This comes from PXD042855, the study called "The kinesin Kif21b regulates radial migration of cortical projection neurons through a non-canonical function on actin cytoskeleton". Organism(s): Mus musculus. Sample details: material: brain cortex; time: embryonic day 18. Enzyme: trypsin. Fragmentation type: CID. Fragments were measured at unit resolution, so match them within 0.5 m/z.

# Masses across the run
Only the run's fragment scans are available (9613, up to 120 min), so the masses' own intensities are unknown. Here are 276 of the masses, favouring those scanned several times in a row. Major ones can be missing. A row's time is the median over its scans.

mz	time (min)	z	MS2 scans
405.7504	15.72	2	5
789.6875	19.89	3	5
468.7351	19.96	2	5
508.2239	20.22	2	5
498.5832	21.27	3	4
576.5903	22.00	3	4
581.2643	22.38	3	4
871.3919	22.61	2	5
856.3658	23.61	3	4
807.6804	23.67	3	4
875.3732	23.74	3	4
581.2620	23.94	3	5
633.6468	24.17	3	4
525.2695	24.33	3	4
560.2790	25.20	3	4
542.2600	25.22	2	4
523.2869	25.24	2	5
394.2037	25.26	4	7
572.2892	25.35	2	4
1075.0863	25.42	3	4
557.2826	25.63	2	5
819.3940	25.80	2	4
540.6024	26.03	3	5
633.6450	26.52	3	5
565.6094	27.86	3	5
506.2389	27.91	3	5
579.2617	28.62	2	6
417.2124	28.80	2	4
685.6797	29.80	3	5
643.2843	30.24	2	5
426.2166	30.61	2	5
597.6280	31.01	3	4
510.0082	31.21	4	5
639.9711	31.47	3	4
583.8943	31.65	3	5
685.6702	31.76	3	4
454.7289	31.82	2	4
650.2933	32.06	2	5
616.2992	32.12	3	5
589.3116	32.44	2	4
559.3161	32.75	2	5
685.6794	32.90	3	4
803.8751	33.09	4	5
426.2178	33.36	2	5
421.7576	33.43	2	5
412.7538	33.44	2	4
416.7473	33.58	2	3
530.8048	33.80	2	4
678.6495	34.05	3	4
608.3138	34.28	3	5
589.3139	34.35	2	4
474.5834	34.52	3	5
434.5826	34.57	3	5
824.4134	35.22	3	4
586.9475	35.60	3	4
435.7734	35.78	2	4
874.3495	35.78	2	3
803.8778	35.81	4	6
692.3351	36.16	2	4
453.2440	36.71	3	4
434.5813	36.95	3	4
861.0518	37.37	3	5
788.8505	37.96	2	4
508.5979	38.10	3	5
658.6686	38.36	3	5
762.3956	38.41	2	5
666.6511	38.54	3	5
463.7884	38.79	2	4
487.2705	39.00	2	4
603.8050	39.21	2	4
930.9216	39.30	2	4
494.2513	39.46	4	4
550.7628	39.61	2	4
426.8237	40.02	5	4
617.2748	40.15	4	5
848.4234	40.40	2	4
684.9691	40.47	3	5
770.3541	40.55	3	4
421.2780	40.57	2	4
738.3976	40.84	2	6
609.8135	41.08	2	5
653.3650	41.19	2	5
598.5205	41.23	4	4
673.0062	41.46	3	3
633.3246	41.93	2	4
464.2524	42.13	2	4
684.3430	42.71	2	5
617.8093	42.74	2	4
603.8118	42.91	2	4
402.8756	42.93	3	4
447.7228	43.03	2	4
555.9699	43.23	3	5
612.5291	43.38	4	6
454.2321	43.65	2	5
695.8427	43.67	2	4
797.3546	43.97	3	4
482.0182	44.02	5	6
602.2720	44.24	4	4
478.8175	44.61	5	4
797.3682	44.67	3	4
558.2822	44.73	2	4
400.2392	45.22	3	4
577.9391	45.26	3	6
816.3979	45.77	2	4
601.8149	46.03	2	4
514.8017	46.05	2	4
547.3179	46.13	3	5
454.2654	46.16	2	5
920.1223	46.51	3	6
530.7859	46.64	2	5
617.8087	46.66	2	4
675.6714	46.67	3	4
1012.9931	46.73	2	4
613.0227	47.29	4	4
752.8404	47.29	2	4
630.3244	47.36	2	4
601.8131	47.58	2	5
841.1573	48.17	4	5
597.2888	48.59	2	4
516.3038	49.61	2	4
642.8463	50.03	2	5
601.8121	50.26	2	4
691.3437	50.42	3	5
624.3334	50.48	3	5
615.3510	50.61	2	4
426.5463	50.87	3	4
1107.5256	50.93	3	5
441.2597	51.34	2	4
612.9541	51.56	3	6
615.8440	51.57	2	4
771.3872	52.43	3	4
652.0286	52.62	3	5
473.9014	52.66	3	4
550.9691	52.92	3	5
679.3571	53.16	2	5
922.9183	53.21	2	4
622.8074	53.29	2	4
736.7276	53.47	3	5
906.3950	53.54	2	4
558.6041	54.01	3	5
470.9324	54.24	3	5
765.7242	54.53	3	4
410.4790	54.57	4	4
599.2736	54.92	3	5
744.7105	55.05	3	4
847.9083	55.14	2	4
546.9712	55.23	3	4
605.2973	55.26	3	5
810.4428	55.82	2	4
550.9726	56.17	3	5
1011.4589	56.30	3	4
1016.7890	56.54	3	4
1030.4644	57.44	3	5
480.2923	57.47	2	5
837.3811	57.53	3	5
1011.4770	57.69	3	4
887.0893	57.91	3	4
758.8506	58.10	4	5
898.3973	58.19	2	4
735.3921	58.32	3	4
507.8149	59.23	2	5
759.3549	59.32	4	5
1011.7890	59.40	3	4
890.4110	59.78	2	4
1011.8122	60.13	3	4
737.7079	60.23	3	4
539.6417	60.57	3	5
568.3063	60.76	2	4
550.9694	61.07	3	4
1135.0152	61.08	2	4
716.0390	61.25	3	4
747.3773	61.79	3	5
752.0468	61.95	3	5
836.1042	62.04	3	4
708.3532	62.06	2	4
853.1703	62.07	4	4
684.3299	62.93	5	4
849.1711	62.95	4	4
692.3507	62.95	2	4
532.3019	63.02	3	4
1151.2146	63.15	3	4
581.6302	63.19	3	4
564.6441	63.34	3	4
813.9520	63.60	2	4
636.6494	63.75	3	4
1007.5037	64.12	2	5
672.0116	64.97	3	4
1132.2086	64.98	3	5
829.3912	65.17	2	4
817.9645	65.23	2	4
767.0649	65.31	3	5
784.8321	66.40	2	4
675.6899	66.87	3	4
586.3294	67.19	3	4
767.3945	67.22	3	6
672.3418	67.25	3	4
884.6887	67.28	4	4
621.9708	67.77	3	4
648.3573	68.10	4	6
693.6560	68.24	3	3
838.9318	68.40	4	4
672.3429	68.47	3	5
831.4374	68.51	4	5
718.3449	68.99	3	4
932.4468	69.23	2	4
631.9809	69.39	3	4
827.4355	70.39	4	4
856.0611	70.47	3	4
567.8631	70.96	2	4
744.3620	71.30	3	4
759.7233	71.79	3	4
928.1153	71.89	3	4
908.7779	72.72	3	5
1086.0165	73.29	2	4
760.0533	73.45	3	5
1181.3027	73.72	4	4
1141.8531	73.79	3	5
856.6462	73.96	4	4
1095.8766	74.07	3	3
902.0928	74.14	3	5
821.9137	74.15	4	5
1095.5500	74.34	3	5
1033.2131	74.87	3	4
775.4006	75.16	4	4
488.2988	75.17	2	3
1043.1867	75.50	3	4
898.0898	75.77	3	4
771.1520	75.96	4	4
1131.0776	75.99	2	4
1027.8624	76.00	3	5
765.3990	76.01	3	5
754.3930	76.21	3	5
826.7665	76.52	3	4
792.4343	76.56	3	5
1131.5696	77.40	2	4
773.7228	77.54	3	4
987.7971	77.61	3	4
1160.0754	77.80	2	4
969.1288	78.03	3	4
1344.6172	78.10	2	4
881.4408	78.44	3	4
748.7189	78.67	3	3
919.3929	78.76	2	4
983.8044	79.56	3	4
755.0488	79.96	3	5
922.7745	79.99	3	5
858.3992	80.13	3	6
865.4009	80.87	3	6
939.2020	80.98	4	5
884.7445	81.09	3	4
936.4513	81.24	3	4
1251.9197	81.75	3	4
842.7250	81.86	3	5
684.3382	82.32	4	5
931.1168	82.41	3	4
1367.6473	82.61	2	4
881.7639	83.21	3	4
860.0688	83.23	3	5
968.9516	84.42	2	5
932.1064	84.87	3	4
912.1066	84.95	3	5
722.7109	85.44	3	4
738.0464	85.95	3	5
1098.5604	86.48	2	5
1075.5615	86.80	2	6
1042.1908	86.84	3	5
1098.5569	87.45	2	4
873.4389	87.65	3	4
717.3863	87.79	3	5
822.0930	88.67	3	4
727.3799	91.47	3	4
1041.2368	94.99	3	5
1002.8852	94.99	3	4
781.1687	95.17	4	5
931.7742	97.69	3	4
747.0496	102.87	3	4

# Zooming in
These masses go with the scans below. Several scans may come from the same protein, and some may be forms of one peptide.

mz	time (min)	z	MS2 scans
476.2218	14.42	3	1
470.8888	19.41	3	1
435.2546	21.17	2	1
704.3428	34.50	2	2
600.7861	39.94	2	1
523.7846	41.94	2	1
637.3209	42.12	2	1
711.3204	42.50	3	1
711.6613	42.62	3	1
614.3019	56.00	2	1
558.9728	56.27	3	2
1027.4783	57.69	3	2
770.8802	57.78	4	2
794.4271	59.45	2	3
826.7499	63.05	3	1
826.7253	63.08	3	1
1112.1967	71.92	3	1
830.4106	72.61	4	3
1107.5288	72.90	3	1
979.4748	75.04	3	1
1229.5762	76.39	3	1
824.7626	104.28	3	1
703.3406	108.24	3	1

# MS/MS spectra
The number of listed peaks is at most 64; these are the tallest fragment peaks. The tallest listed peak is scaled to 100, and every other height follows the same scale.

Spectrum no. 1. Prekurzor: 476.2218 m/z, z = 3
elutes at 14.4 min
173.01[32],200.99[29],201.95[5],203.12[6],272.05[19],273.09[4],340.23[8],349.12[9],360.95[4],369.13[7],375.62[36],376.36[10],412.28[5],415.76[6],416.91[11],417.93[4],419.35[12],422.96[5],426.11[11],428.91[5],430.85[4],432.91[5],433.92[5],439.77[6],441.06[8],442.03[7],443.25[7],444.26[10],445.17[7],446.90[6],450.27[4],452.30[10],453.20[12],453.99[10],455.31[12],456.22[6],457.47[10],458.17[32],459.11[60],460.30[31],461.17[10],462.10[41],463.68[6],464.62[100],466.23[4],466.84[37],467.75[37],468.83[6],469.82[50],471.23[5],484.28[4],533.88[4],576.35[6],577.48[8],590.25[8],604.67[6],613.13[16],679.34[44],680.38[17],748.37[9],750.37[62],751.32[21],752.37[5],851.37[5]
Assignment: TTASTQM[+15.9949]NVQSSR
Confidence: 99%
Fragment matches:
m/z 203.12: b2
m/z 349.12: y3
m/z 369.13: b7++
m/z 419.35: y7++
m/z 426.11: b8++
m/z 444.26: b5-H2O
m/z 462.10: b5
m/z 466.84: b9-H2O++
m/z 533.88: y9++
m/z 576.35: y5
m/z 577.48: y10++
m/z 590.25: b6
m/z 613.13: y11++
m/z 851.37: b8

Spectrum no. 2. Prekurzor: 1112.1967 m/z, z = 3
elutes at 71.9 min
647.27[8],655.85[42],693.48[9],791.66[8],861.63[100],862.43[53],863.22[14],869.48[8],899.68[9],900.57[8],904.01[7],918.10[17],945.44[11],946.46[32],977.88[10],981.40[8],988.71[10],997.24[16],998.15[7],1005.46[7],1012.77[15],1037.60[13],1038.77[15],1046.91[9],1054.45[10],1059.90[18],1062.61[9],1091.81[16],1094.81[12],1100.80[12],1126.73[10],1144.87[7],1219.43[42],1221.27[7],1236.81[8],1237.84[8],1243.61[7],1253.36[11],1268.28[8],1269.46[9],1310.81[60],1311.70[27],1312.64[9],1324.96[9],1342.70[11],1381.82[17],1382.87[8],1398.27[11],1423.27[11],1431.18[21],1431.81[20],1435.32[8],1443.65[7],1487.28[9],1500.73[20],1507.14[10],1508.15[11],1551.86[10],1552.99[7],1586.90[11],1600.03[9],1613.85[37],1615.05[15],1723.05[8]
Assignment: VC[+57.0215]AQP[+15.9949]DLVNETVTGLPDGAAPTGTEYETLTAK
Confidence: 35%
Fragment matches:
m/z 655.85: y12++
m/z 861.63: y17++
m/z 918.10: y18++
m/z 946.46: y19++
m/z 997.24: y20++
m/z 1037.60: y9-H2O or y21-H2O++
m/z 1046.91: y21++
m/z 1243.61: b11
m/z 1268.28: y25++
m/z 1310.81: y12
m/z 1311.70: y12 M+1
m/z 1324.96: y26++
m/z 1342.70: b12
m/z 1381.82: y13
m/z 1382.87: y13 M+1
m/z 1443.65: b13
m/z 1500.73: b14
m/z 1613.85: b15
m/z 1615.05: b15 M+1

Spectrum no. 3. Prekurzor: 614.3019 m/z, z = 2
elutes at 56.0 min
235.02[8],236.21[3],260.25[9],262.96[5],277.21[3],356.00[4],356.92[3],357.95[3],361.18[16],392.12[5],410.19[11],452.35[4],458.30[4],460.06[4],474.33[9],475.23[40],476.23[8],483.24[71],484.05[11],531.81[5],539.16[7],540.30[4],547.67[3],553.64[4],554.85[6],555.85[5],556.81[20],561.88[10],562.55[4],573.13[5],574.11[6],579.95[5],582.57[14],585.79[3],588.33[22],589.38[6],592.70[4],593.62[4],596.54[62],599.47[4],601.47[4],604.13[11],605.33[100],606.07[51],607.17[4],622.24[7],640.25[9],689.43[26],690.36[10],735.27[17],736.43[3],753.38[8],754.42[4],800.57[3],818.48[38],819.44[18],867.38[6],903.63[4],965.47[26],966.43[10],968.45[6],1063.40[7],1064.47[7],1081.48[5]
Assignment: DFM[+15.9949]ETLNTLK
Confidence: 99%
Fragment matches:
m/z 260.25: y2
m/z 361.18: y3
m/z 392.12: b3-H2O
m/z 410.19: b3
m/z 458.30: y4-NH3
m/z 474.33: y8-H2O++
m/z 475.23: y4
m/z 476.23: y4 M+1
m/z 483.24: y8++
m/z 539.16: b4
m/z 556.81: y9++
m/z 588.33: y5
m/z 589.38: y5 M+1
m/z 605.33: prec-H2O++
m/z 622.24: b5-H2O
m/z 640.25: b5
m/z 689.43: y6
m/z 690.36: y6 M+1
m/z 735.27: b6-H2O
m/z 736.43: b6-H2O M+1
m/z 753.38: b6
m/z 754.42: b6 M+1
m/z 818.48: y7
m/z 819.44: y7 M+1
m/z 867.38: b7
m/z 965.47: y8
m/z 966.43: y8 M+1
m/z 968.45: b8
m/z 1063.40: b9-H2O
m/z 1081.48: b9

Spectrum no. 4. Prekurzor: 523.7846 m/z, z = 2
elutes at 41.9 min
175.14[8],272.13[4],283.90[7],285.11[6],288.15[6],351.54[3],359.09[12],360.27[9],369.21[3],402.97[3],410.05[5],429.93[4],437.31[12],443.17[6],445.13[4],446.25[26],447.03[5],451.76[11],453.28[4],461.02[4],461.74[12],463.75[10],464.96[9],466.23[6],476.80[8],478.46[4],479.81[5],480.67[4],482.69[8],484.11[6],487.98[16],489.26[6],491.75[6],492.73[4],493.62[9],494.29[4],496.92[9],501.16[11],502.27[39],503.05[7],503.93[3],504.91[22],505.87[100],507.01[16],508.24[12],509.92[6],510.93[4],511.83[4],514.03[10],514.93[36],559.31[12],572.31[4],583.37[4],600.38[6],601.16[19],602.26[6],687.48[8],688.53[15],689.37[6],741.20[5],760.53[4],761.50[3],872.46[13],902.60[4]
Assignment: [+43.0058]-TSQQISALR
Confidence: 90%
Fragment matches:
m/z 175.14: y1
m/z 288.15: y2
m/z 359.09: y3
m/z 446.25: y4
m/z 451.76: y8++
m/z 487.98: b4
m/z 514.93: prec-H2O++
m/z 559.31: y5
m/z 583.37: b5-H2O
m/z 601.16: b5
m/z 602.26: b5 M+1
m/z 687.48: y6
m/z 688.53: b6
m/z 689.37: b6 M+1
m/z 872.46: b8
m/z 902.60: y8

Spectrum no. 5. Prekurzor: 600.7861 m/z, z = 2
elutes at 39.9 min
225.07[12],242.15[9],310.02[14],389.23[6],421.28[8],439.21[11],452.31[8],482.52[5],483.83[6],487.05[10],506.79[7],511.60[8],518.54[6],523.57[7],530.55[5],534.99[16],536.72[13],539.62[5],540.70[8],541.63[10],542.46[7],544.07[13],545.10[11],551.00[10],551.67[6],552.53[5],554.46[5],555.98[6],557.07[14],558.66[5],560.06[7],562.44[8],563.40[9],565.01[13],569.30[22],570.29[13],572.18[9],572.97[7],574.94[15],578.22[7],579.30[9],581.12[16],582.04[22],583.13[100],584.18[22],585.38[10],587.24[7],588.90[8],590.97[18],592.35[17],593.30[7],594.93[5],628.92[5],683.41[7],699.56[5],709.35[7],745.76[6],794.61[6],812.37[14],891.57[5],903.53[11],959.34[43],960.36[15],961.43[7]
Assignment: LQM[+15.9949]ELMEYK
Confidence: 99%
Fragment matches:
m/z 225.07: b2-NH3
m/z 242.15: b2
m/z 310.02: y2
m/z 389.23: b3
m/z 439.21: y3
m/z 570.29: y4
m/z 683.41: y5
m/z 812.37: y6
m/z 959.34: y7
m/z 960.36: y7 M+1

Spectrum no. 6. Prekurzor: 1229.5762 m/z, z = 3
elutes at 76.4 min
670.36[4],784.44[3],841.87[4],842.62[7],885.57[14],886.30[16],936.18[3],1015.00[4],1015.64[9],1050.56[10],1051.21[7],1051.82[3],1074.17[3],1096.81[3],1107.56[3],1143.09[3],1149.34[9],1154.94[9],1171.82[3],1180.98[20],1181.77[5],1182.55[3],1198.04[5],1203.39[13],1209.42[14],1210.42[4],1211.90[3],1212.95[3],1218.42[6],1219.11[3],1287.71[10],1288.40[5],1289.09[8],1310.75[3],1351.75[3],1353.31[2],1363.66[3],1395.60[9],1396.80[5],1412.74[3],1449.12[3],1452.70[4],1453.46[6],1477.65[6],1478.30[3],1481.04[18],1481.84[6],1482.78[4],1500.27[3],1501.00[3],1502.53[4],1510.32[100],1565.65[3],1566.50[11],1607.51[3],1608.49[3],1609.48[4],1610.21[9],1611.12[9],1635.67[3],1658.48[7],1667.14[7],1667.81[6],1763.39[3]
Assignment: LLQDSLGGNSQTIM[+15.9949]IAC[+57.0215]VSPSDRDFM[+15.9949]ETLNTLK
Confidence: 90%
Fragment matches:
m/z 670.36: b6
m/z 784.44: b8
m/z 885.57: y15++
m/z 1015.00: y17++
m/z 1050.56: y18++
m/z 1180.98: y20++
m/z 1287.71: y22++
m/z 1310.75: b13-NH3
m/z 1351.75: y23++
m/z 1395.60: y24++
m/z 1481.04: y26++
m/z 1565.65: y28++
m/z 1609.48: y29++

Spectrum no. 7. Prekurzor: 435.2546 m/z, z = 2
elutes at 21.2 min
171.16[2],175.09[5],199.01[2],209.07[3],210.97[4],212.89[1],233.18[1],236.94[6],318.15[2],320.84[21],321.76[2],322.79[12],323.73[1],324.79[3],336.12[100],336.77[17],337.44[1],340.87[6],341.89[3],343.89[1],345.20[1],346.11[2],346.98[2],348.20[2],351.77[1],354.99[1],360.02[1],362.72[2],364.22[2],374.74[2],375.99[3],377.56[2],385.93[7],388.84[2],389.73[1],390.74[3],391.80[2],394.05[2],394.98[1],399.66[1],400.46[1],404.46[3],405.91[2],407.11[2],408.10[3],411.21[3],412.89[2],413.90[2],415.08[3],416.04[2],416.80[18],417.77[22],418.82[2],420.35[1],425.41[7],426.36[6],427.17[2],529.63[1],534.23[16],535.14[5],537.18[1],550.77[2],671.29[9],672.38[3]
Assignment: VVHVPYR
Confidence: 70%
Fragment matches:
m/z 171.16: a2
m/z 175.09: y1
m/z 336.12: b3
m/z 534.23: y4
m/z 535.14: y4 M+1
m/z 671.29: y5
m/z 672.38: y5 M+1

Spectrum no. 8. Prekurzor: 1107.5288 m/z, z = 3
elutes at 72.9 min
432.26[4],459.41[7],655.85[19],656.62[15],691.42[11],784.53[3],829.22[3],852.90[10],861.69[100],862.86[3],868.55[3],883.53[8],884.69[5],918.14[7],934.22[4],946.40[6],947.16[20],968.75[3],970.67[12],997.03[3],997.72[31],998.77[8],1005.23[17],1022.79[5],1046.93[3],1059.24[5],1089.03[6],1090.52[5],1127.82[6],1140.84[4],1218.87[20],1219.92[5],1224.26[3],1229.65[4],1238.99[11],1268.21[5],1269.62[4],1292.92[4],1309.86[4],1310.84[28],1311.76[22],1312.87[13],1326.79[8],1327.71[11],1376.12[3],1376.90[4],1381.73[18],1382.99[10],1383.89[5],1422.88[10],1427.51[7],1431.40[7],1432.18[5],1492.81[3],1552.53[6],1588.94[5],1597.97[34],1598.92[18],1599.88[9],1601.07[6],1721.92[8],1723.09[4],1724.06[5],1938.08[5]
Assignment: VC[+57.0215]AQPDLVN[+0.9840]ETVTGLPDGAAPTGTEYETLTAK via the M+1 peak
Confidence: 90%
Fragment matches:
m/z 432.26: y4
m/z 459.41: b4
m/z 655.85: y12++
m/z 691.42: y13++
m/z 784.53: b7
m/z 852.90: y17-NH3++ or y17-H2O++
m/z 861.69: y17++
m/z 883.53: b8
m/z 884.69: b8 M+1
m/z 918.14: y18++
m/z 1218.87: y24++
m/z 1310.84: y12
m/z 1311.76: y12 M+1
m/z 1327.71: b12
m/z 1381.73: y13
m/z 1382.99: y27++
m/z 1431.40: y28++
m/z 1721.92: y17
m/z 1723.09: y17 M+1

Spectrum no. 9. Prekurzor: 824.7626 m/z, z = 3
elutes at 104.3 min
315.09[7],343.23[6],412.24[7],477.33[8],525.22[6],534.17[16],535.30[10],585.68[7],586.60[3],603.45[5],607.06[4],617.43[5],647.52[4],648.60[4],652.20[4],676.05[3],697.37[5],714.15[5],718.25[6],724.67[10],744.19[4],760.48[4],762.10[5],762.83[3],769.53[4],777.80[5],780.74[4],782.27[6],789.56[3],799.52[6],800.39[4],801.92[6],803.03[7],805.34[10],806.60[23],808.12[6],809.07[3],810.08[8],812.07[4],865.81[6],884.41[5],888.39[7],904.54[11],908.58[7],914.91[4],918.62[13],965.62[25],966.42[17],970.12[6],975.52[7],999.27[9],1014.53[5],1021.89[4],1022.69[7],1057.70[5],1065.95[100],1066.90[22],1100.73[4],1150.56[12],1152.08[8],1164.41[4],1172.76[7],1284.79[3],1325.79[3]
Assignment: [+43.0058]-EGISINC[+57.0215]GLLALGNVISALGDQSK
Confidence: 85%
Fragment matches:
m/z 343.23: b3
m/z 412.24: b4-H2O
m/z 477.33: y4
m/z 534.17: y5
m/z 647.52: y6
m/z 718.25: y7
m/z 805.34: y8
m/z 904.54: b18-H2O++
m/z 908.58: y18++
m/z 918.62: y9
m/z 965.62: y19++
m/z 970.12: b19++
m/z 1065.95: y21++
m/z 1100.73: b10
m/z 1150.56: y23++

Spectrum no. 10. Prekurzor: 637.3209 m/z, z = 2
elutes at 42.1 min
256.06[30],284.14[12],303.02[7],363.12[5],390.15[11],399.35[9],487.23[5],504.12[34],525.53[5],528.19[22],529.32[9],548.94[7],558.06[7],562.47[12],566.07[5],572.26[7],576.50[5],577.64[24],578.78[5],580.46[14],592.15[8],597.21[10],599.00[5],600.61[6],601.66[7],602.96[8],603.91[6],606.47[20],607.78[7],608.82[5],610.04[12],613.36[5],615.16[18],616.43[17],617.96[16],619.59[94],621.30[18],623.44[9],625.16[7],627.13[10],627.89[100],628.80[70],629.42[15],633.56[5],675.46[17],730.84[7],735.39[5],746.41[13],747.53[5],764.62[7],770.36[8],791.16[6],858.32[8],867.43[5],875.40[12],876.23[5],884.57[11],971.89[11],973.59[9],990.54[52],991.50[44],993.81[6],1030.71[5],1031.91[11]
Assignment: [+57.0215]-LIDELENSQR
Confidence: 60%
Fragment matches:
m/z 256.06: a2
m/z 284.14: b2
m/z 303.02: y2
m/z 390.15: y3
m/z 399.35: b3
m/z 504.12: y4
m/z 528.19: b4
m/z 529.32: b4 M+1
m/z 613.36: a5
m/z 615.16: y5-H2O
m/z 623.44: b5-H2O
m/z 627.89: prec-H2O++
m/z 746.41: y6
m/z 747.53: y6 M+1
m/z 770.36: b6
m/z 858.32: y7-NH3
m/z 867.43: b7-NH3
m/z 875.40: y7
m/z 876.23: y7 M+1
m/z 884.57: b7
m/z 990.54: y8

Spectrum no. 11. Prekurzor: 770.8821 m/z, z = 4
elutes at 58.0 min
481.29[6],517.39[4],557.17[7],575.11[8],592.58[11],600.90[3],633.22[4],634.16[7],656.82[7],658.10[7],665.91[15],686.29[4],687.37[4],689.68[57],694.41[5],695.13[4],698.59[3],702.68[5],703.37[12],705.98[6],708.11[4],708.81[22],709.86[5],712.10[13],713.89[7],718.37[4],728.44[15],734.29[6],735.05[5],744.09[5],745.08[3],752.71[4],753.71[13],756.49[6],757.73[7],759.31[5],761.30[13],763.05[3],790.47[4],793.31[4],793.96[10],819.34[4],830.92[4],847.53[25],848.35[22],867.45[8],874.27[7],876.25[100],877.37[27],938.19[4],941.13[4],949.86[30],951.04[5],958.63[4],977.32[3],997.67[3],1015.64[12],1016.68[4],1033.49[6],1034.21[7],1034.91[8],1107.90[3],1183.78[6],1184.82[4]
Assignment: NPYSLGASPAGPAFGGSPATSM[+15.9949]EDASEVIRK
Confidence: 90%
Fragment matches:
m/z 592.58: b13++
m/z 665.91: b14++
m/z 689.68: y20+++
m/z 703.37: b7
m/z 708.81: y21+++
m/z 790.47: b8
m/z 847.53: y16++
m/z 876.25: y17++
m/z 949.86: y18++
m/z 1015.64: b11
m/z 1016.68: b11 M+1
m/z 1033.49: y20++

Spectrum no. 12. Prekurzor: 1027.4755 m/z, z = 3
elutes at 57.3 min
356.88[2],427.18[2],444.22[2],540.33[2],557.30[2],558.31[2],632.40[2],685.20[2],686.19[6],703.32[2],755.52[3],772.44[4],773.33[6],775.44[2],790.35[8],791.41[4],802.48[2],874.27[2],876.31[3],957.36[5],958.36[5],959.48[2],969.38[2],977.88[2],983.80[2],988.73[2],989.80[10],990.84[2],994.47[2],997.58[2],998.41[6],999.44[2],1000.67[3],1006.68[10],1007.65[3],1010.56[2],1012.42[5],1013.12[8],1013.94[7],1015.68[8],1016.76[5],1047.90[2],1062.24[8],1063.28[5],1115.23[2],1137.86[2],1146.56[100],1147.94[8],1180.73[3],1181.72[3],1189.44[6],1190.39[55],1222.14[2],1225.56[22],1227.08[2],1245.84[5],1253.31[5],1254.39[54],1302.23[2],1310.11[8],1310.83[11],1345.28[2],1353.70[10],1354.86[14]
The same neutral mass as scan 11, in a different charge state. Shared peaks include that scan's b7, b8 and b11.
Assignment: NPYSLGASPAGPAFGGSPATSM[+15.9949]EDASEVIRK
Confidence: 90%
Fragment matches:
m/z 557.30: b5-H2O
m/z 632.40: b6
m/z 703.32: b7
m/z 772.44: b8-H2O
m/z 773.33: b8-NH3
m/z 790.35: b8
m/z 791.41: b8 M+1
m/z 802.48: y7
m/z 989.80: y30+++
m/z 998.41: b11-NH3
m/z 999.44: b11-NH3 M+1
m/z 1015.68: b11
m/z 1016.76: b11 M+1
m/z 1062.24: y21++
m/z 1225.56: y25++
m/z 1310.11: y27++
m/z 1353.70: y28++

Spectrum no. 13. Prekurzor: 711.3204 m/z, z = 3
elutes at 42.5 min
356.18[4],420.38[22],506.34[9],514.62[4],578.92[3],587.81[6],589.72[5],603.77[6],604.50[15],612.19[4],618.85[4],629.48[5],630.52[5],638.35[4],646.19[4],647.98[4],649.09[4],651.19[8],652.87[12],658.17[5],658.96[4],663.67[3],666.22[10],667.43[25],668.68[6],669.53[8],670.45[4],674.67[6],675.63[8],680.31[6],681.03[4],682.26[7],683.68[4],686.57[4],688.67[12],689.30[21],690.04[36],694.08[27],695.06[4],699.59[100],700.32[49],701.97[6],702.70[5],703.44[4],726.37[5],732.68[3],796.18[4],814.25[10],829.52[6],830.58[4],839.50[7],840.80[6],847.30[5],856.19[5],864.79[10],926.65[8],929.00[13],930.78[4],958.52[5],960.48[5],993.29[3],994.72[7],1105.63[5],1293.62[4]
Assignment: DRVLQNLSTM[+15.9949]EC[+57.0215]YTEEK
Confidence: 99%
Fragment matches:
m/z 420.38: b7++
m/z 506.34: y4
m/z 514.62: b9++
m/z 667.43: y16-H2O+++ or y16-NH3+++
m/z 669.53: y5
m/z 726.37: b6
m/z 732.68: b12++
m/z 814.25: b13++
m/z 829.52: y6
m/z 830.58: y6 M+1
m/z 839.50: b7
m/z 864.79: b14++
m/z 926.65: b8
m/z 929.00: b15++
m/z 958.52: y7
m/z 1105.63: y8
m/z 1293.62: y10

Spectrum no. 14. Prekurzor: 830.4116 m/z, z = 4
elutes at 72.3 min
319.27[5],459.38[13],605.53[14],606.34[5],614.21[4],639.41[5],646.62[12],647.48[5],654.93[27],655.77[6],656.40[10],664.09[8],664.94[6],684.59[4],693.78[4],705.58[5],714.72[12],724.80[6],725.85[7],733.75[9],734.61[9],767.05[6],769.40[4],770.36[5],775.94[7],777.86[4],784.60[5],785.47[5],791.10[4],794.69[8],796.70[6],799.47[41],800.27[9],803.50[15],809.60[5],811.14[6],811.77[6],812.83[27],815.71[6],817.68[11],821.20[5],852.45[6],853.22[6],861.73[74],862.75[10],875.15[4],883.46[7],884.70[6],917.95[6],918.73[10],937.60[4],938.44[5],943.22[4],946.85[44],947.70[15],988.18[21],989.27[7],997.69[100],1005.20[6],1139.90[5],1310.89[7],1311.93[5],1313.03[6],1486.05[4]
Assignment: VC[+57.0215]AQPDLVNETVTGLPDGAAPTGTEYETLTAK
Confidence: 90%
Fragment matches:
m/z 319.27: y3
m/z 459.38: b4
m/z 799.47: b15++
m/z 812.83: y16++
m/z 861.73: y17++
m/z 883.46: b8
m/z 917.95: y18++
m/z 946.85: y19++
m/z 988.18: y20-H2O++
m/z 1005.20: b20++

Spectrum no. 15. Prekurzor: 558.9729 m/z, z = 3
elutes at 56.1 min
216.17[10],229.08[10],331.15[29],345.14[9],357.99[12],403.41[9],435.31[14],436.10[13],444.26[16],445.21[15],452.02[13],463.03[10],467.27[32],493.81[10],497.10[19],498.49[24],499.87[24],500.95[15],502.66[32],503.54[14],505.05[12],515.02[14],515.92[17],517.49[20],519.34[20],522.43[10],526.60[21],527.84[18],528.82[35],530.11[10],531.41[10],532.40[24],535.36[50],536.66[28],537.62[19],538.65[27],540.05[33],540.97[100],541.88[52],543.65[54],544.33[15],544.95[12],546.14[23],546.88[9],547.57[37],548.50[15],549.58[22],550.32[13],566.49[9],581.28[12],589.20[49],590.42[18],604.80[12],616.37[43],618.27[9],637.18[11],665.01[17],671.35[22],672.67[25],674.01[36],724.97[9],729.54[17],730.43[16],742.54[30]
Assignment: VTQLM[+15.9949]SQEANLLLAK
Confidence: 99%
Fragment matches:
m/z 331.15: y3
m/z 444.26: y4
m/z 467.27: b8++
m/z 502.66: b9++
m/z 543.65: y10++
m/z 589.20: b5
m/z 616.37: b11++
m/z 671.35: y6
m/z 674.01: y12++
m/z 742.54: y7

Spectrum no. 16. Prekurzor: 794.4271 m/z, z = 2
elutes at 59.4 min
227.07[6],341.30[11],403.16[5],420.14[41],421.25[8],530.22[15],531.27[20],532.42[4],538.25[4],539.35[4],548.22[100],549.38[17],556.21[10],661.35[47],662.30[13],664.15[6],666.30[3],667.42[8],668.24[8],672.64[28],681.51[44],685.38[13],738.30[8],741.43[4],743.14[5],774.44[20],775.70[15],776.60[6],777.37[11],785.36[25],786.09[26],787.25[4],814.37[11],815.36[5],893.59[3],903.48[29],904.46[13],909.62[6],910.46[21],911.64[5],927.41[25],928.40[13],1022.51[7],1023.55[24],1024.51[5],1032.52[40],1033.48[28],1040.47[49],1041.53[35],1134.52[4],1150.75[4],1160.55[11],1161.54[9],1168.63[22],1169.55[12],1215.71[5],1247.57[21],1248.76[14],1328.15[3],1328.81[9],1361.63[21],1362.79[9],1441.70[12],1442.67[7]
Assignment: LINSQEELIQC[+57.0215]LK
Confidence: 99%
Fragment matches:
m/z 227.07: b2
m/z 341.30: b3
m/z 403.16: y3-NH3
m/z 420.14: y3
m/z 421.25: y3 M+1
m/z 530.22: y4-H2O
m/z 531.27: y4-NH3
m/z 532.42: y4-NH3 M+1
m/z 538.25: b5-H2O
m/z 539.35: b5-NH3
m/z 548.22: y4
m/z 549.38: y4 M+1
m/z 556.21: b5
m/z 661.35: y5
m/z 662.30: y5 M+1
m/z 667.42: b6-H2O
m/z 668.24: b6-NH3
m/z 681.51: y11++
m/z 685.38: b6
m/z 738.30: y12++
m/z 774.44: y6
m/z 785.36: prec-H2O++
m/z 814.37: b7
m/z 815.36: b7 M+1
m/z 903.48: y7
m/z 904.46: y7 M+1
m/z 910.46: b8-NH3
m/z 911.64: b8-NH3 M+1
m/z 927.41: b8
m/z 928.40: b8 M+1
m/z 1022.51: b9-H2O
m/z 1023.55: b9-NH3
m/z 1024.51: b9-NH3 M+1
m/z 1032.52: y8
m/z 1033.48: y8 M+1
m/z 1040.47: b9
m/z 1041.53: b9 M+1
m/z 1160.55: y9
m/z 1161.54: y9 M+1
m/z 1168.63: b10
m/z 1169.55: b10 M+1
m/z 1247.57: y10
m/z 1248.76: y10 M+1
m/z 1361.63: y11
m/z 1362.79: y11 M+1
m/z 1441.70: b12
m/z 1442.67: b12 M+1

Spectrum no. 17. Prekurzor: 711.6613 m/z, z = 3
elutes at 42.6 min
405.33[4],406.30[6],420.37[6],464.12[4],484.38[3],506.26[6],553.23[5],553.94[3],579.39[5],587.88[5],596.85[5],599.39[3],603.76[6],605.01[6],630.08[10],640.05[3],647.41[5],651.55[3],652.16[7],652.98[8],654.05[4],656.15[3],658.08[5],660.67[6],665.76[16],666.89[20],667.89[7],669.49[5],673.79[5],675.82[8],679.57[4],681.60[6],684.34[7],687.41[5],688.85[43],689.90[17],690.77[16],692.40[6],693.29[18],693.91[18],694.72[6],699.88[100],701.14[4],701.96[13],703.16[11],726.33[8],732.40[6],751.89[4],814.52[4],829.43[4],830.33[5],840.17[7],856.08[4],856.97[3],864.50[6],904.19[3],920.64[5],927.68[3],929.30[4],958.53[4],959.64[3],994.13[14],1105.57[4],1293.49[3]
Assignment: DRVLQNLSTM[+15.9949]EC[+57.0215]YTEEK via the M+1 peak
Confidence: 80%
Fragment matches:
m/z 405.33: y3
m/z 484.38: b4
m/z 506.26: y4
m/z 553.23: y8++
m/z 587.88: b10++
m/z 603.76: y9++
m/z 647.41: y10++
m/z 726.33: b6
m/z 732.40: b12++
m/z 829.43: y6
m/z 864.50: b14++
m/z 958.53: y7
m/z 959.64: y7 M+1
m/z 1293.49: y10

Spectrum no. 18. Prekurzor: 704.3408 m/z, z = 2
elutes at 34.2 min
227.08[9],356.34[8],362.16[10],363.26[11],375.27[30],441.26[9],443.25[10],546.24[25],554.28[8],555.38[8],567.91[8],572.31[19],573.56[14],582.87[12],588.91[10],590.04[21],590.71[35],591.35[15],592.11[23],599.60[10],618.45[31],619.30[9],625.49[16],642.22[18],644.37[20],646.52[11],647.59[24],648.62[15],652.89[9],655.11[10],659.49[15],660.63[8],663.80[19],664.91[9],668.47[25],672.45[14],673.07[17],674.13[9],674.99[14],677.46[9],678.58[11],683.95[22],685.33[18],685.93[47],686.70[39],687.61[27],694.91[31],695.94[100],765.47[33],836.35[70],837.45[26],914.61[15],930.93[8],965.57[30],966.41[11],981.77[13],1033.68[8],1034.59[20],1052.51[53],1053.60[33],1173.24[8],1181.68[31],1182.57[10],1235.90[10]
Assignment: LLESEAM[+15.9949]NESLR
Confidence: 99%
Fragment matches:
m/z 227.08: b2
m/z 356.34: b3
m/z 375.27: y3
m/z 443.25: b4
m/z 554.28: b5-H2O
m/z 555.38: b5-NH3
m/z 572.31: b5
m/z 591.35: y10++
m/z 618.45: y5
m/z 619.30: y5 M+1
m/z 625.49: b6-H2O
m/z 694.91: prec-H2O++
m/z 765.47: y6
m/z 836.35: y7
m/z 837.45: y7 M+1
m/z 965.57: y8
m/z 966.41: y8 M+1
m/z 1033.68: b9
m/z 1034.59: y9-H2O
m/z 1052.51: y9
m/z 1053.60: y9 M+1
m/z 1181.68: y10
m/z 1182.57: y10 M+1

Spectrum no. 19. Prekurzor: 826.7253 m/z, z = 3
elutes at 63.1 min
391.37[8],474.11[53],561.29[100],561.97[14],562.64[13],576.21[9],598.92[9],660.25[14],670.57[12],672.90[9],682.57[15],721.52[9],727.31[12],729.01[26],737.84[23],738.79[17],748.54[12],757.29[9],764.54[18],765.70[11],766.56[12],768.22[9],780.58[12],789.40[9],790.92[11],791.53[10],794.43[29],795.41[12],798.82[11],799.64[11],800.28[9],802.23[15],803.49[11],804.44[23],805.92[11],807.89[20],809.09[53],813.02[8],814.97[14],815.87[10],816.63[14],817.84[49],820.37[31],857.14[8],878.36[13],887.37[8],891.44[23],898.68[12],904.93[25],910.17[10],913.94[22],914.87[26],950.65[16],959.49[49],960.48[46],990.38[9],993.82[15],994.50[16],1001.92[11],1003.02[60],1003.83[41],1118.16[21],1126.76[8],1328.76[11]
Assignment: LLQDSLGGNSQTIM[+15.9949]IAC[+57.0215]VSPSDR
Confidence: 90%
Fragment matches:
m/z 474.11: y4
m/z 561.29: y5
m/z 598.92: b12-H2O++
m/z 660.25: y6
m/z 670.57: b6
m/z 727.31: b7
m/z 729.01: b14-H2O++
m/z 737.84: b14++
m/z 790.92: y14++
m/z 794.43: b15++
m/z 820.37: y7
m/z 891.44: y8
m/z 904.93: y17++
m/z 910.17: b17++
m/z 950.65: b18-H2O++
m/z 959.49: b18++
m/z 1003.02: b19++
m/z 1126.76: y21++

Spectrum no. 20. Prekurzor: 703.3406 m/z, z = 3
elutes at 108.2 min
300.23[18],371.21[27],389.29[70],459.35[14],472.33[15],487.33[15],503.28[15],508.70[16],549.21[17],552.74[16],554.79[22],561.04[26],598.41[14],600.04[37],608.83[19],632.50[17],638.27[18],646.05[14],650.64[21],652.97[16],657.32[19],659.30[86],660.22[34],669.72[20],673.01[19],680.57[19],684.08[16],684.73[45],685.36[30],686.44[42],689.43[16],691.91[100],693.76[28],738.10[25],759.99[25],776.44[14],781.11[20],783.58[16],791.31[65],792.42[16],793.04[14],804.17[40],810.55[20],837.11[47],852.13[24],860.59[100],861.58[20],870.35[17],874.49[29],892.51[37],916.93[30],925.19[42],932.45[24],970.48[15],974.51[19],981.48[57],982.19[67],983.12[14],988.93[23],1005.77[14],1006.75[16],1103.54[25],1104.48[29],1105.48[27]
Assignment: EVNFQADLADLTC[+57.0215]EIEIK
Confidence: 90%
Fragment matches:
m/z 371.21: y3-H2O
m/z 389.29: y3
m/z 503.28: y8++
m/z 561.04: y9++
m/z 600.04: b11-H2O++
m/z 608.83: b11++
m/z 652.97: y11++
m/z 659.30: b12++
m/z 689.43: b6
m/z 776.44: a7
m/z 791.31: y6
m/z 792.42: y6 M+1
m/z 804.17: b14++
m/z 860.59: b15++
m/z 874.49: y7-H2O or y15-H2O++
m/z 892.51: y7
m/z 925.19: b16++
m/z 970.48: b9-H2O
m/z 981.48: b17++
m/z 1103.54: b10

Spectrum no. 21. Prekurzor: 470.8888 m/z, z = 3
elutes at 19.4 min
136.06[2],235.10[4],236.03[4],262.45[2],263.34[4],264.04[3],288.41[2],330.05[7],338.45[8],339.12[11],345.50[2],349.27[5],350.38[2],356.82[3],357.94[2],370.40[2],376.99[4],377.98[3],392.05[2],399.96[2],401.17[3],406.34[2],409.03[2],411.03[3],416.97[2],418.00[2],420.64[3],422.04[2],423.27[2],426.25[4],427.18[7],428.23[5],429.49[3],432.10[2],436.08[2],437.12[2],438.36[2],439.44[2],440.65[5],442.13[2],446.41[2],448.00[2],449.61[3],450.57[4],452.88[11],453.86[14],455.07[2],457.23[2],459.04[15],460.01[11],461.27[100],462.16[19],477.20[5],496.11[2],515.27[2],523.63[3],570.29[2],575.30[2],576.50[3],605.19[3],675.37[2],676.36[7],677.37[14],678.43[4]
Assignment: TTASTQMNVQSSR
Confidence: 90%
Fragment matches:
m/z 349.27: y3
m/z 477.20: y4

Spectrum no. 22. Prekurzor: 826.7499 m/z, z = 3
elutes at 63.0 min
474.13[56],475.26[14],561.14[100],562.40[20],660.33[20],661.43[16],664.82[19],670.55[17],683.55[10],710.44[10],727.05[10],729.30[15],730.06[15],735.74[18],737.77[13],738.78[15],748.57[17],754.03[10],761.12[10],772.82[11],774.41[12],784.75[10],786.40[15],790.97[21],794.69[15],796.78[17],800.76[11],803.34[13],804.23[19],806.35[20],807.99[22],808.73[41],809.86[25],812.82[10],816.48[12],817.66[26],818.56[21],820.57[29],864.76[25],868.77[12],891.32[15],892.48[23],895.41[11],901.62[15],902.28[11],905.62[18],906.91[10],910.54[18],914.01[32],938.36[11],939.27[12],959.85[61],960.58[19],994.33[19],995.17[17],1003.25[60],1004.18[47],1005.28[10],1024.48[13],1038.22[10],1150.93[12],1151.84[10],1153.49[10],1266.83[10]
Same precursor as scan 19 and at about the same time. The peaks in common include scan 19's b14++, b18++, b19++, y4, y5, y6, y8 and y14++.
Assignment: LLQDSLGGNSQTIM[+15.9949]IAC[+57.0215]VSPSDR
Confidence: 99%
Fragment matches:
m/z 474.13: y4
m/z 475.26: y4 M+1
m/z 561.14: y5
m/z 660.33: y6
m/z 683.55: y12++
m/z 737.77: b14++
m/z 790.97: y14++
m/z 891.32: y8
m/z 959.85: b18++
m/z 1003.25: b19++

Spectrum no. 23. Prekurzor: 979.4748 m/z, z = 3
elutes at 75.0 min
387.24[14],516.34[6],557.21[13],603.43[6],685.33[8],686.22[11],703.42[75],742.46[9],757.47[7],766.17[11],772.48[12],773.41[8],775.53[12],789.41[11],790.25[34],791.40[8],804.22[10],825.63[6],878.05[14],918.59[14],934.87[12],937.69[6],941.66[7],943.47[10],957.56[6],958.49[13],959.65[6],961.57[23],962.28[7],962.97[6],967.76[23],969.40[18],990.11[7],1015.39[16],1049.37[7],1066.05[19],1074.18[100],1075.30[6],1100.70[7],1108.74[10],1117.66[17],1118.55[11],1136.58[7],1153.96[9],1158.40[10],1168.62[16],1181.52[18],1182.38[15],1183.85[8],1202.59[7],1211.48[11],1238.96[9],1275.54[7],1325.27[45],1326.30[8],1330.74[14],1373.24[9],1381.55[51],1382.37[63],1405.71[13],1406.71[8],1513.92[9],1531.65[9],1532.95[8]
Against scan 12, this peptide measures about 144.00 Da lighter. Shared peaks include scan 12's b7, b8 and b11. Moved by the same mass, divided by the ion's charge: that scan's y21++ to 990.11 (y20++ here).
Assignment: NPYSLGASPAGPAFGGSPATSMEDASEVIR
Confidence: 99%
Fragment matches:
m/z 387.24: y3
m/z 516.34: y4
m/z 603.43: y5
m/z 685.33: b7-H2O or b15-H2O++
m/z 703.42: b7
m/z 757.47: b17-H2O++
m/z 772.48: b8-H2O or y7-NH3
m/z 775.53: y15++
m/z 789.41: y7
m/z 790.25: b8
m/z 791.40: b8 M+1
m/z 804.22: y16++
m/z 918.59: y8
m/z 958.49: b10
m/z 959.65: b10 M+1
m/z 961.57: y19++
m/z 990.11: y20++
m/z 1015.39: b11
m/z 1049.37: y9
m/z 1074.18: y22++
m/z 1108.74: y23-H2O++
m/z 1117.66: y23++
m/z 1136.58: y10
m/z 1181.52: y25++
m/z 1183.85: b13
m/z 1211.48: b26++
m/z 1275.54: b27++
m/z 1325.27: b28++
m/z 1330.74: b14
m/z 1381.55: b29++
m/z 1405.71: y13
m/z 1406.71: y13 M+1
m/z 1531.65: b17

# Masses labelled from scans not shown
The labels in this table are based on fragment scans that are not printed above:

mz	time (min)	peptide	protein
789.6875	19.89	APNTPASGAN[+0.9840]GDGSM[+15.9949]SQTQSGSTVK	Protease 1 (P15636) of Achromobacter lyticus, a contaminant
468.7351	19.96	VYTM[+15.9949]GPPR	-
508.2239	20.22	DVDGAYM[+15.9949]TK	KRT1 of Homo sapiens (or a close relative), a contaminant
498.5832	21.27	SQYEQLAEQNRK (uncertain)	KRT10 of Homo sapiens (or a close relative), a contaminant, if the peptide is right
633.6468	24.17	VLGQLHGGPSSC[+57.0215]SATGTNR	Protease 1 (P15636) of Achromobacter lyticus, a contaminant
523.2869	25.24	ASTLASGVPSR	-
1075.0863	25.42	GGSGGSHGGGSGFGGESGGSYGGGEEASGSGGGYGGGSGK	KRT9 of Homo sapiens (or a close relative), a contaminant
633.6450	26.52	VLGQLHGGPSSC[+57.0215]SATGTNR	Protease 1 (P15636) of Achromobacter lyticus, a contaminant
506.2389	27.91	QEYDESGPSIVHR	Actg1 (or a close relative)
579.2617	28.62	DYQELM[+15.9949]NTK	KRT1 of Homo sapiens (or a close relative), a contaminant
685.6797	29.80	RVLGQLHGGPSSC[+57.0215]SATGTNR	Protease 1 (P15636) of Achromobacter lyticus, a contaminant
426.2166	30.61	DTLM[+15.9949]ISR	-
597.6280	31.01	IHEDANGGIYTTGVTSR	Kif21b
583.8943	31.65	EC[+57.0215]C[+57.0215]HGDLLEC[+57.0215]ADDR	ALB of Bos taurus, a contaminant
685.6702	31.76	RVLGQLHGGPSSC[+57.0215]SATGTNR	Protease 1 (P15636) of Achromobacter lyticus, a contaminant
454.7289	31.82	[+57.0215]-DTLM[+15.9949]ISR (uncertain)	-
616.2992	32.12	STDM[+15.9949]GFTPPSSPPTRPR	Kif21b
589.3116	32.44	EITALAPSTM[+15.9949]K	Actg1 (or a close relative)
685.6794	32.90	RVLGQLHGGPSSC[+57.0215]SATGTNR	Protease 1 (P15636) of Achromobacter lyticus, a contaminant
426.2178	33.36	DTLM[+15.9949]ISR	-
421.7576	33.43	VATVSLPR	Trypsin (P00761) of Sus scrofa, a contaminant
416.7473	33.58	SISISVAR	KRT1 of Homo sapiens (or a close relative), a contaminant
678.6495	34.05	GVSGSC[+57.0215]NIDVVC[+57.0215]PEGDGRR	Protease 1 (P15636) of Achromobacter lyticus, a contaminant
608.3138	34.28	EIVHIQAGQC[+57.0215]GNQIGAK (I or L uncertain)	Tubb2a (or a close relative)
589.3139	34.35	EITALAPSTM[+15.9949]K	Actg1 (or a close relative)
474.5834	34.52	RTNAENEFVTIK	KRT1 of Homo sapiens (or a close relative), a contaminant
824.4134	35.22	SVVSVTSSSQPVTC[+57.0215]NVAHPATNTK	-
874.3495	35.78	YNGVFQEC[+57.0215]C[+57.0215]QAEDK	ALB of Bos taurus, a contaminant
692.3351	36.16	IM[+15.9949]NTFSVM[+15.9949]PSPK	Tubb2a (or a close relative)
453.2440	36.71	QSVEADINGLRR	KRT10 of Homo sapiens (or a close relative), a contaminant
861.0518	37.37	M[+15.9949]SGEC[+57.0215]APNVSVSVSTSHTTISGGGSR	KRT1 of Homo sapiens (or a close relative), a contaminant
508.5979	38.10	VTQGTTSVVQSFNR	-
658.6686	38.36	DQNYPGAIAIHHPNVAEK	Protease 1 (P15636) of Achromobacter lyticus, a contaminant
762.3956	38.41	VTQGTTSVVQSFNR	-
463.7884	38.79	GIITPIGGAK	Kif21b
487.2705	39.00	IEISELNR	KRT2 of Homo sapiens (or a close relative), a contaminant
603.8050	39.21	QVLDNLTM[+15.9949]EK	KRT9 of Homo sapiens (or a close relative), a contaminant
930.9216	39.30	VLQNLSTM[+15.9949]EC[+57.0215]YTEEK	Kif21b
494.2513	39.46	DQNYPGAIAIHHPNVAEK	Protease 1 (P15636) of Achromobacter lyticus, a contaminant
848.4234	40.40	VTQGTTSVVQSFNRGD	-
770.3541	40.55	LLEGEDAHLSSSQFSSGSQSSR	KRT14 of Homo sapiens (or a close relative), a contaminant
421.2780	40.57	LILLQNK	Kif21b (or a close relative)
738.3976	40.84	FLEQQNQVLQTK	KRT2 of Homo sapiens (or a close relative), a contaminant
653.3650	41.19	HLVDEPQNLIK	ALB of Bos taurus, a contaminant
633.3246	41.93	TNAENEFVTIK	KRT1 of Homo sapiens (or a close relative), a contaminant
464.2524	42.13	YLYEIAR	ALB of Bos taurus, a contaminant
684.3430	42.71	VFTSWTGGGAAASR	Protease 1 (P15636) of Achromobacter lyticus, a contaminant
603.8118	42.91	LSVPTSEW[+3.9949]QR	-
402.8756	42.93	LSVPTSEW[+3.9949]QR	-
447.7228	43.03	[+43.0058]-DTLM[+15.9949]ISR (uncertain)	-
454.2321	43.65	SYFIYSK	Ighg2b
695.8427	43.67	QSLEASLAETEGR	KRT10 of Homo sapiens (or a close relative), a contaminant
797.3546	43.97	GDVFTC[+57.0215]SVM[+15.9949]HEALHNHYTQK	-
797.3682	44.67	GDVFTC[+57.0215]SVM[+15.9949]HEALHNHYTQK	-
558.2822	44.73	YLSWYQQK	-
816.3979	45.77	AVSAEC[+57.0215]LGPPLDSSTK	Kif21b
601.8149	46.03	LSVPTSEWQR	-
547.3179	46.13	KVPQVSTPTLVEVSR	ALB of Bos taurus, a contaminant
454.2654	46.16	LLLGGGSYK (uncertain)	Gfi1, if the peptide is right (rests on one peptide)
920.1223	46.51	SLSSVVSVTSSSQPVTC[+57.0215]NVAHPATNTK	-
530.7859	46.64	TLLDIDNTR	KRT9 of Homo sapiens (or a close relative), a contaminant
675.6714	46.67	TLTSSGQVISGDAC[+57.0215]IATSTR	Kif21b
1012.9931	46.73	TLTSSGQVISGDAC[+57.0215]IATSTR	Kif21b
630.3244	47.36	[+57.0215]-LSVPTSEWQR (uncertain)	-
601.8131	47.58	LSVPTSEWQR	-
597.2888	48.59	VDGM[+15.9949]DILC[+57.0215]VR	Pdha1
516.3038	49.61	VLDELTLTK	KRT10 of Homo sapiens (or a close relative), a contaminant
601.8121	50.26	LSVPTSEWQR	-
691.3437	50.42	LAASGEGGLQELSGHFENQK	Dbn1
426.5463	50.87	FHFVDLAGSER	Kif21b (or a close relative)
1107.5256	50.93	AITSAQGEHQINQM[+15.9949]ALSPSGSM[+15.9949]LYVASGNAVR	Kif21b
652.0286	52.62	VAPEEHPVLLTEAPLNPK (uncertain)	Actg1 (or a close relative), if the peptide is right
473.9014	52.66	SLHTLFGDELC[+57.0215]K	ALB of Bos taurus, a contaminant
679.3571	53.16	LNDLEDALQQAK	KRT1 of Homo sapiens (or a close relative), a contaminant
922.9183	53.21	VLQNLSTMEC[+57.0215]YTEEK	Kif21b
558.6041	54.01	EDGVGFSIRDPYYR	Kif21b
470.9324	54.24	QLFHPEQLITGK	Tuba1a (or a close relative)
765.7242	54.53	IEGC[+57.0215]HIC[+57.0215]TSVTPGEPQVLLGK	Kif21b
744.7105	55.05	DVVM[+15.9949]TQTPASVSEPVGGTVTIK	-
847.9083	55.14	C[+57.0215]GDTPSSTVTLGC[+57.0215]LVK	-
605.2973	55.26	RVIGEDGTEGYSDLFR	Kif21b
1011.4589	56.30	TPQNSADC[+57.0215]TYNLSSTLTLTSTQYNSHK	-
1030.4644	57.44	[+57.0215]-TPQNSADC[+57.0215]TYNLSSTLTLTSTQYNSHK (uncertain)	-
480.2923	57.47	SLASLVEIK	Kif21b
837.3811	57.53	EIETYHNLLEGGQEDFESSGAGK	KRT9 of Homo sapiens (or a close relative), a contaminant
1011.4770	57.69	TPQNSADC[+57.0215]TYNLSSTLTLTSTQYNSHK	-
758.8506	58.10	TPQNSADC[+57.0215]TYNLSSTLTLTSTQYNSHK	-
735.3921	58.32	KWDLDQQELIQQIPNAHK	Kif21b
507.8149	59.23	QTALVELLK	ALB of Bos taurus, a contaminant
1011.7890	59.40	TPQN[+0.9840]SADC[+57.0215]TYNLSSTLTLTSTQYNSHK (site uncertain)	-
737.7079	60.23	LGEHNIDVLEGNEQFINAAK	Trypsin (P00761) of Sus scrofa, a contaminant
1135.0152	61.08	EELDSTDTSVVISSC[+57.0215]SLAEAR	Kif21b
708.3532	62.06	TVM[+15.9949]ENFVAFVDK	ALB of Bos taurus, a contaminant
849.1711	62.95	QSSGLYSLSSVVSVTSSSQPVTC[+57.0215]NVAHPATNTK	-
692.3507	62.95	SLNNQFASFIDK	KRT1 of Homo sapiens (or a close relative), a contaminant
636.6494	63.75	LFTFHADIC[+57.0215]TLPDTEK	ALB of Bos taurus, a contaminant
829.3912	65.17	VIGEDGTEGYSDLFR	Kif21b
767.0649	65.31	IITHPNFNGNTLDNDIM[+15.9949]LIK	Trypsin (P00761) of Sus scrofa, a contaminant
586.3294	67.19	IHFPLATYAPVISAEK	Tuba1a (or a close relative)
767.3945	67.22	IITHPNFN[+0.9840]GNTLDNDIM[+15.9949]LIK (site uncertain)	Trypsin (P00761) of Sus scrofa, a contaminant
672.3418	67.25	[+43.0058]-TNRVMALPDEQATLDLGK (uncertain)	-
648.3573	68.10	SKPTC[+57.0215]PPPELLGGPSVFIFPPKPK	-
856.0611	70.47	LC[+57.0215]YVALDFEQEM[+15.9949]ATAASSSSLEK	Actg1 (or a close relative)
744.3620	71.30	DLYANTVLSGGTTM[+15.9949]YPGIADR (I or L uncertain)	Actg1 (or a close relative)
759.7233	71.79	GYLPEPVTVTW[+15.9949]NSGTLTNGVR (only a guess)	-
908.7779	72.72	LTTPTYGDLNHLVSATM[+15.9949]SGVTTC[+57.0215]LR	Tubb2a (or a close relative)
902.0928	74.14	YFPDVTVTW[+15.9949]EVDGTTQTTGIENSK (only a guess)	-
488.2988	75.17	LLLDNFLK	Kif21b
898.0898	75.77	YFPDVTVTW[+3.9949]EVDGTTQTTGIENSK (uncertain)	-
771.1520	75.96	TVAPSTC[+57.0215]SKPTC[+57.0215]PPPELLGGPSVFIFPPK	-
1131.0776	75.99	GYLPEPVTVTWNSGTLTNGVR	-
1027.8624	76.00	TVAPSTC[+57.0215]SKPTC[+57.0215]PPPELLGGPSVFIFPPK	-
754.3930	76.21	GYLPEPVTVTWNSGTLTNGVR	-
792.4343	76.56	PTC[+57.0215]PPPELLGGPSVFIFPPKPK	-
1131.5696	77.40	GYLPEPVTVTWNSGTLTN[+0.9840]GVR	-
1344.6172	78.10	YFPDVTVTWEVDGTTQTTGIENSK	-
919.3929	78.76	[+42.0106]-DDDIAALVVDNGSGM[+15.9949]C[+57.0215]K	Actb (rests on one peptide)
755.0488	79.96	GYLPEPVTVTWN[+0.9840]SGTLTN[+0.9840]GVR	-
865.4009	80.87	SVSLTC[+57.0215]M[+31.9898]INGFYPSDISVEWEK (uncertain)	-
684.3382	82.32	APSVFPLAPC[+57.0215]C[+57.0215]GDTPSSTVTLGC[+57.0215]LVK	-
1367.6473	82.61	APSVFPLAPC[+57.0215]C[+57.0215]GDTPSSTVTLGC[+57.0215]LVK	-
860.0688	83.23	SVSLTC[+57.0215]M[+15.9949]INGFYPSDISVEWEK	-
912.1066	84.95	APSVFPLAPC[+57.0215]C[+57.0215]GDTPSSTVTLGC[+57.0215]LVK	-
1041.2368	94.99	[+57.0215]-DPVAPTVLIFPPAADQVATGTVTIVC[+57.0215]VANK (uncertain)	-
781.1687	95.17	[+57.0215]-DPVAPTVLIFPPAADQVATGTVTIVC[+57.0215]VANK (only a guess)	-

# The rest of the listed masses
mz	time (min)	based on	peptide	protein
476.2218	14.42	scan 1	TTASTQM[+15.9949]NVQSSR	Kif21b (or a close relative)
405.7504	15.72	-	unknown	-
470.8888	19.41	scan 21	TTASTQMNVQSSR	Kif21b (or a close relative)
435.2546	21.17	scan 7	VVHVPYR (uncertain)	Kif21b, if the peptide is right
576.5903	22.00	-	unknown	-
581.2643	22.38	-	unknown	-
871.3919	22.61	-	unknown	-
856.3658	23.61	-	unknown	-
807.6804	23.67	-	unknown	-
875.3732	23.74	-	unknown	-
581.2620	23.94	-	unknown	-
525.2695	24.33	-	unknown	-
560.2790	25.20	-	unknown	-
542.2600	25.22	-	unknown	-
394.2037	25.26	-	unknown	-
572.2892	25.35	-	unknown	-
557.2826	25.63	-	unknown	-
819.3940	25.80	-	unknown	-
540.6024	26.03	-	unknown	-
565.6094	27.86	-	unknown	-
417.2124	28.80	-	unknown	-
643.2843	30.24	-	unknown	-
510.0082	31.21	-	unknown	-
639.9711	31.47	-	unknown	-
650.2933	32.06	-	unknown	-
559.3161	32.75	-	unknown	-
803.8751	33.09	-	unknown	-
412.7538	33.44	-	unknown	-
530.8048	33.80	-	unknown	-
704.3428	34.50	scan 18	LLESEAM[+15.9949]NESLR	Kif21b
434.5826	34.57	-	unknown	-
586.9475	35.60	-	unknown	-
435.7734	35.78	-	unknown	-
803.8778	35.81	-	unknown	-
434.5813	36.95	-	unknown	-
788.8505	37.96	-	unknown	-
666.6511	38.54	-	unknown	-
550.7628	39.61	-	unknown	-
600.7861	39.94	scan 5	LQM[+15.9949]ELMEYK	Kif21b (or a close relative)
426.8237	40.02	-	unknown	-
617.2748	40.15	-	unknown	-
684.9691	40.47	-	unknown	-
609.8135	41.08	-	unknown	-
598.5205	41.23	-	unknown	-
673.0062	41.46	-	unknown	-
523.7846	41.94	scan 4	[+43.0058]-TSQQISALR	Kif21b
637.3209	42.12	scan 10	[+57.0215]-LIDELENSQR (uncertain)	Kif21b, if the peptide is right
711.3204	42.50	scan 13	DRVLQNLSTM[+15.9949]EC[+57.0215]YTEEK	Kif21b
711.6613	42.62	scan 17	DRVLQNLSTM[+15.9949]EC[+57.0215]YTEEK via the M+1 peak (uncertain)	Kif21b, if the peptide is right
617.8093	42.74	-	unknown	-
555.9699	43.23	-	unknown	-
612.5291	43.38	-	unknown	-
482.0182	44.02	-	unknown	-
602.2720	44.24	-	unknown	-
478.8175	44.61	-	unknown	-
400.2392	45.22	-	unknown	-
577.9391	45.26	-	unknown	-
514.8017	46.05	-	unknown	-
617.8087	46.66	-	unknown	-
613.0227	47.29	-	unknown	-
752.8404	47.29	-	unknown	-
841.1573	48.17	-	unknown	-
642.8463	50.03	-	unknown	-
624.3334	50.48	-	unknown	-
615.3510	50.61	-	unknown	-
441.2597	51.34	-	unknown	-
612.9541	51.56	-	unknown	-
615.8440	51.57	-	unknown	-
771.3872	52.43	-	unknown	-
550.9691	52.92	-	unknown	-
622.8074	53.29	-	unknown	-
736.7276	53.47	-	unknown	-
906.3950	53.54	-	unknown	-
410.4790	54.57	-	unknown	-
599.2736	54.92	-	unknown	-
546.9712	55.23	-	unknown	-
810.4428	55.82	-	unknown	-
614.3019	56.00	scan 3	DFM[+15.9949]ETLNTLK	Kif21b (or a close relative)
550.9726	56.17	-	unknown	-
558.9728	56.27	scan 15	VTQLM[+15.9949]SQEANLLLAK	Kif21b
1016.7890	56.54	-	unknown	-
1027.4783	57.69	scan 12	NPYSLGASPAGPAFGGSPATSM[+15.9949]EDASEVIRK	Kif21b
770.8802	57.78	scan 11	NPYSLGASPAGPAFGGSPATSM[+15.9949]EDASEVIRK	Kif21b
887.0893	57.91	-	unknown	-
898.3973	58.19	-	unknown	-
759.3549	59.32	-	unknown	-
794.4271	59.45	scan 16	LINSQEELIQC[+57.0215]LK	Kif21b
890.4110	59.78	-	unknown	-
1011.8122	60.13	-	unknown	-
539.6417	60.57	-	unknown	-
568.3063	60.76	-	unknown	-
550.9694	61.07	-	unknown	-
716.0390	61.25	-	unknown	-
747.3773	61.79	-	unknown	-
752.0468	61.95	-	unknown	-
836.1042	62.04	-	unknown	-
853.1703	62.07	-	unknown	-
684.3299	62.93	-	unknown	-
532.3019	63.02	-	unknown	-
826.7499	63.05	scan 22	LLQDSLGGNSQTIM[+15.9949]IAC[+57.0215]VSPSDR	Kif21b (or a close relative)
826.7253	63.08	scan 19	LLQDSLGGNSQTIM[+15.9949]IAC[+57.0215]VSPSDR	Kif21b (or a close relative)
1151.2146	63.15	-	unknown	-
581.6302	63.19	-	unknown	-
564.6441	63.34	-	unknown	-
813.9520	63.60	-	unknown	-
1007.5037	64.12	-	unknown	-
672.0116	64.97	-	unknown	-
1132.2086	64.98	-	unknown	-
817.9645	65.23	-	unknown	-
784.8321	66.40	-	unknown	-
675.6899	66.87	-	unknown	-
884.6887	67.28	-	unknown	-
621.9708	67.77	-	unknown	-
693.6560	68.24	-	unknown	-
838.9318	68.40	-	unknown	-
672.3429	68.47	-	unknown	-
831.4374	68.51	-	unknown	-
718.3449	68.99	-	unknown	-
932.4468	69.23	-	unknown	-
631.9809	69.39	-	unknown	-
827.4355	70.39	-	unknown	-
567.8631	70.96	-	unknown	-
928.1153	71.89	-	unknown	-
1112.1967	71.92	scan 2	VC[+57.0215]AQP[+15.9949]DLVNETVTGLPDGAAPTGTEYETLTAK (only a guess)	Kif21b, if the peptide is right
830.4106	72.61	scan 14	VC[+57.0215]AQPDLVNETVTGLPDGAAPTGTEYETLTAK	Kif21b
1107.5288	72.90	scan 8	VC[+57.0215]AQPDLVN[+0.9840]ETVTGLPDGAAPTGTEYETLTAK via the M+1 peak	Kif21b
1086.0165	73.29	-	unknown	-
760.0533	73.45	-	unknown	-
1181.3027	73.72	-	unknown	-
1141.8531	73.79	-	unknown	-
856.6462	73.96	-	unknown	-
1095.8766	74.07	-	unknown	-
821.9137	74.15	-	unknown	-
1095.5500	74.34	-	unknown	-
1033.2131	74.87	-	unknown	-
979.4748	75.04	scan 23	NPYSLGASPAGPAFGGSPATSMEDASEVIR	Kif21b
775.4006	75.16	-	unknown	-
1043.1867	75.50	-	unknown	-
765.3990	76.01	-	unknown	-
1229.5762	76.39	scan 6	LLQDSLGGNSQTIM[+15.9949]IAC[+57.0215]VSPSDRDFM[+15.9949]ETLNTLK	Kif21b (or a close relative)
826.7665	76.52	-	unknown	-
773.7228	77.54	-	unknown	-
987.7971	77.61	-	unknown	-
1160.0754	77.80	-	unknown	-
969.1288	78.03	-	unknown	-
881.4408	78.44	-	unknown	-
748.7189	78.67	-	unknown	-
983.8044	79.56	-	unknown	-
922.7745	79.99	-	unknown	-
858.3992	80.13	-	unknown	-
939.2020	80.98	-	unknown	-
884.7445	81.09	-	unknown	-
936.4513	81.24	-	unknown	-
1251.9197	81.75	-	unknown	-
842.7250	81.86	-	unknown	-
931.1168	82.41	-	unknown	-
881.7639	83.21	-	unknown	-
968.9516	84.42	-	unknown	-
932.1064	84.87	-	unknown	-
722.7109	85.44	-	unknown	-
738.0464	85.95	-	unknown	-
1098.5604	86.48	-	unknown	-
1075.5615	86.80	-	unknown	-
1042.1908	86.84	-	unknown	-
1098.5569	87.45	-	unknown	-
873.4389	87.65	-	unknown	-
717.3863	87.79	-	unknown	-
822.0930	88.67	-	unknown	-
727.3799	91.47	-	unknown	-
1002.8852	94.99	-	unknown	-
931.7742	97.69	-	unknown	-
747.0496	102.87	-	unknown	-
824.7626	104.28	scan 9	[+43.0058]-EGISINC[+57.0215]GLLALGNVISALGDQSK	Kif21b
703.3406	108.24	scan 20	EVNFQADLADLTC[+57.0215]EIEIK	Kif21b

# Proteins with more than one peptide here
- Scans 1, 3, 4, 5, 6, 8, 9, 11, 12, 13, 14, 15, 16, 18, 19, 20, 21, 22 and 23: 15 peptides of Kinesin-like protein KIF21B (Kif21b, Q9QXL1). These scans cover residues 193-205, 212-224, 238-269, 293-316, 331-363, 382-390, 396-404, 453-467, 493-504, 514-544, 630-647 and 687-703 of its 1668 residues. 5 of the peptides could also come from a close relative. Scans 2, 7, 10 and 17 may belong here too.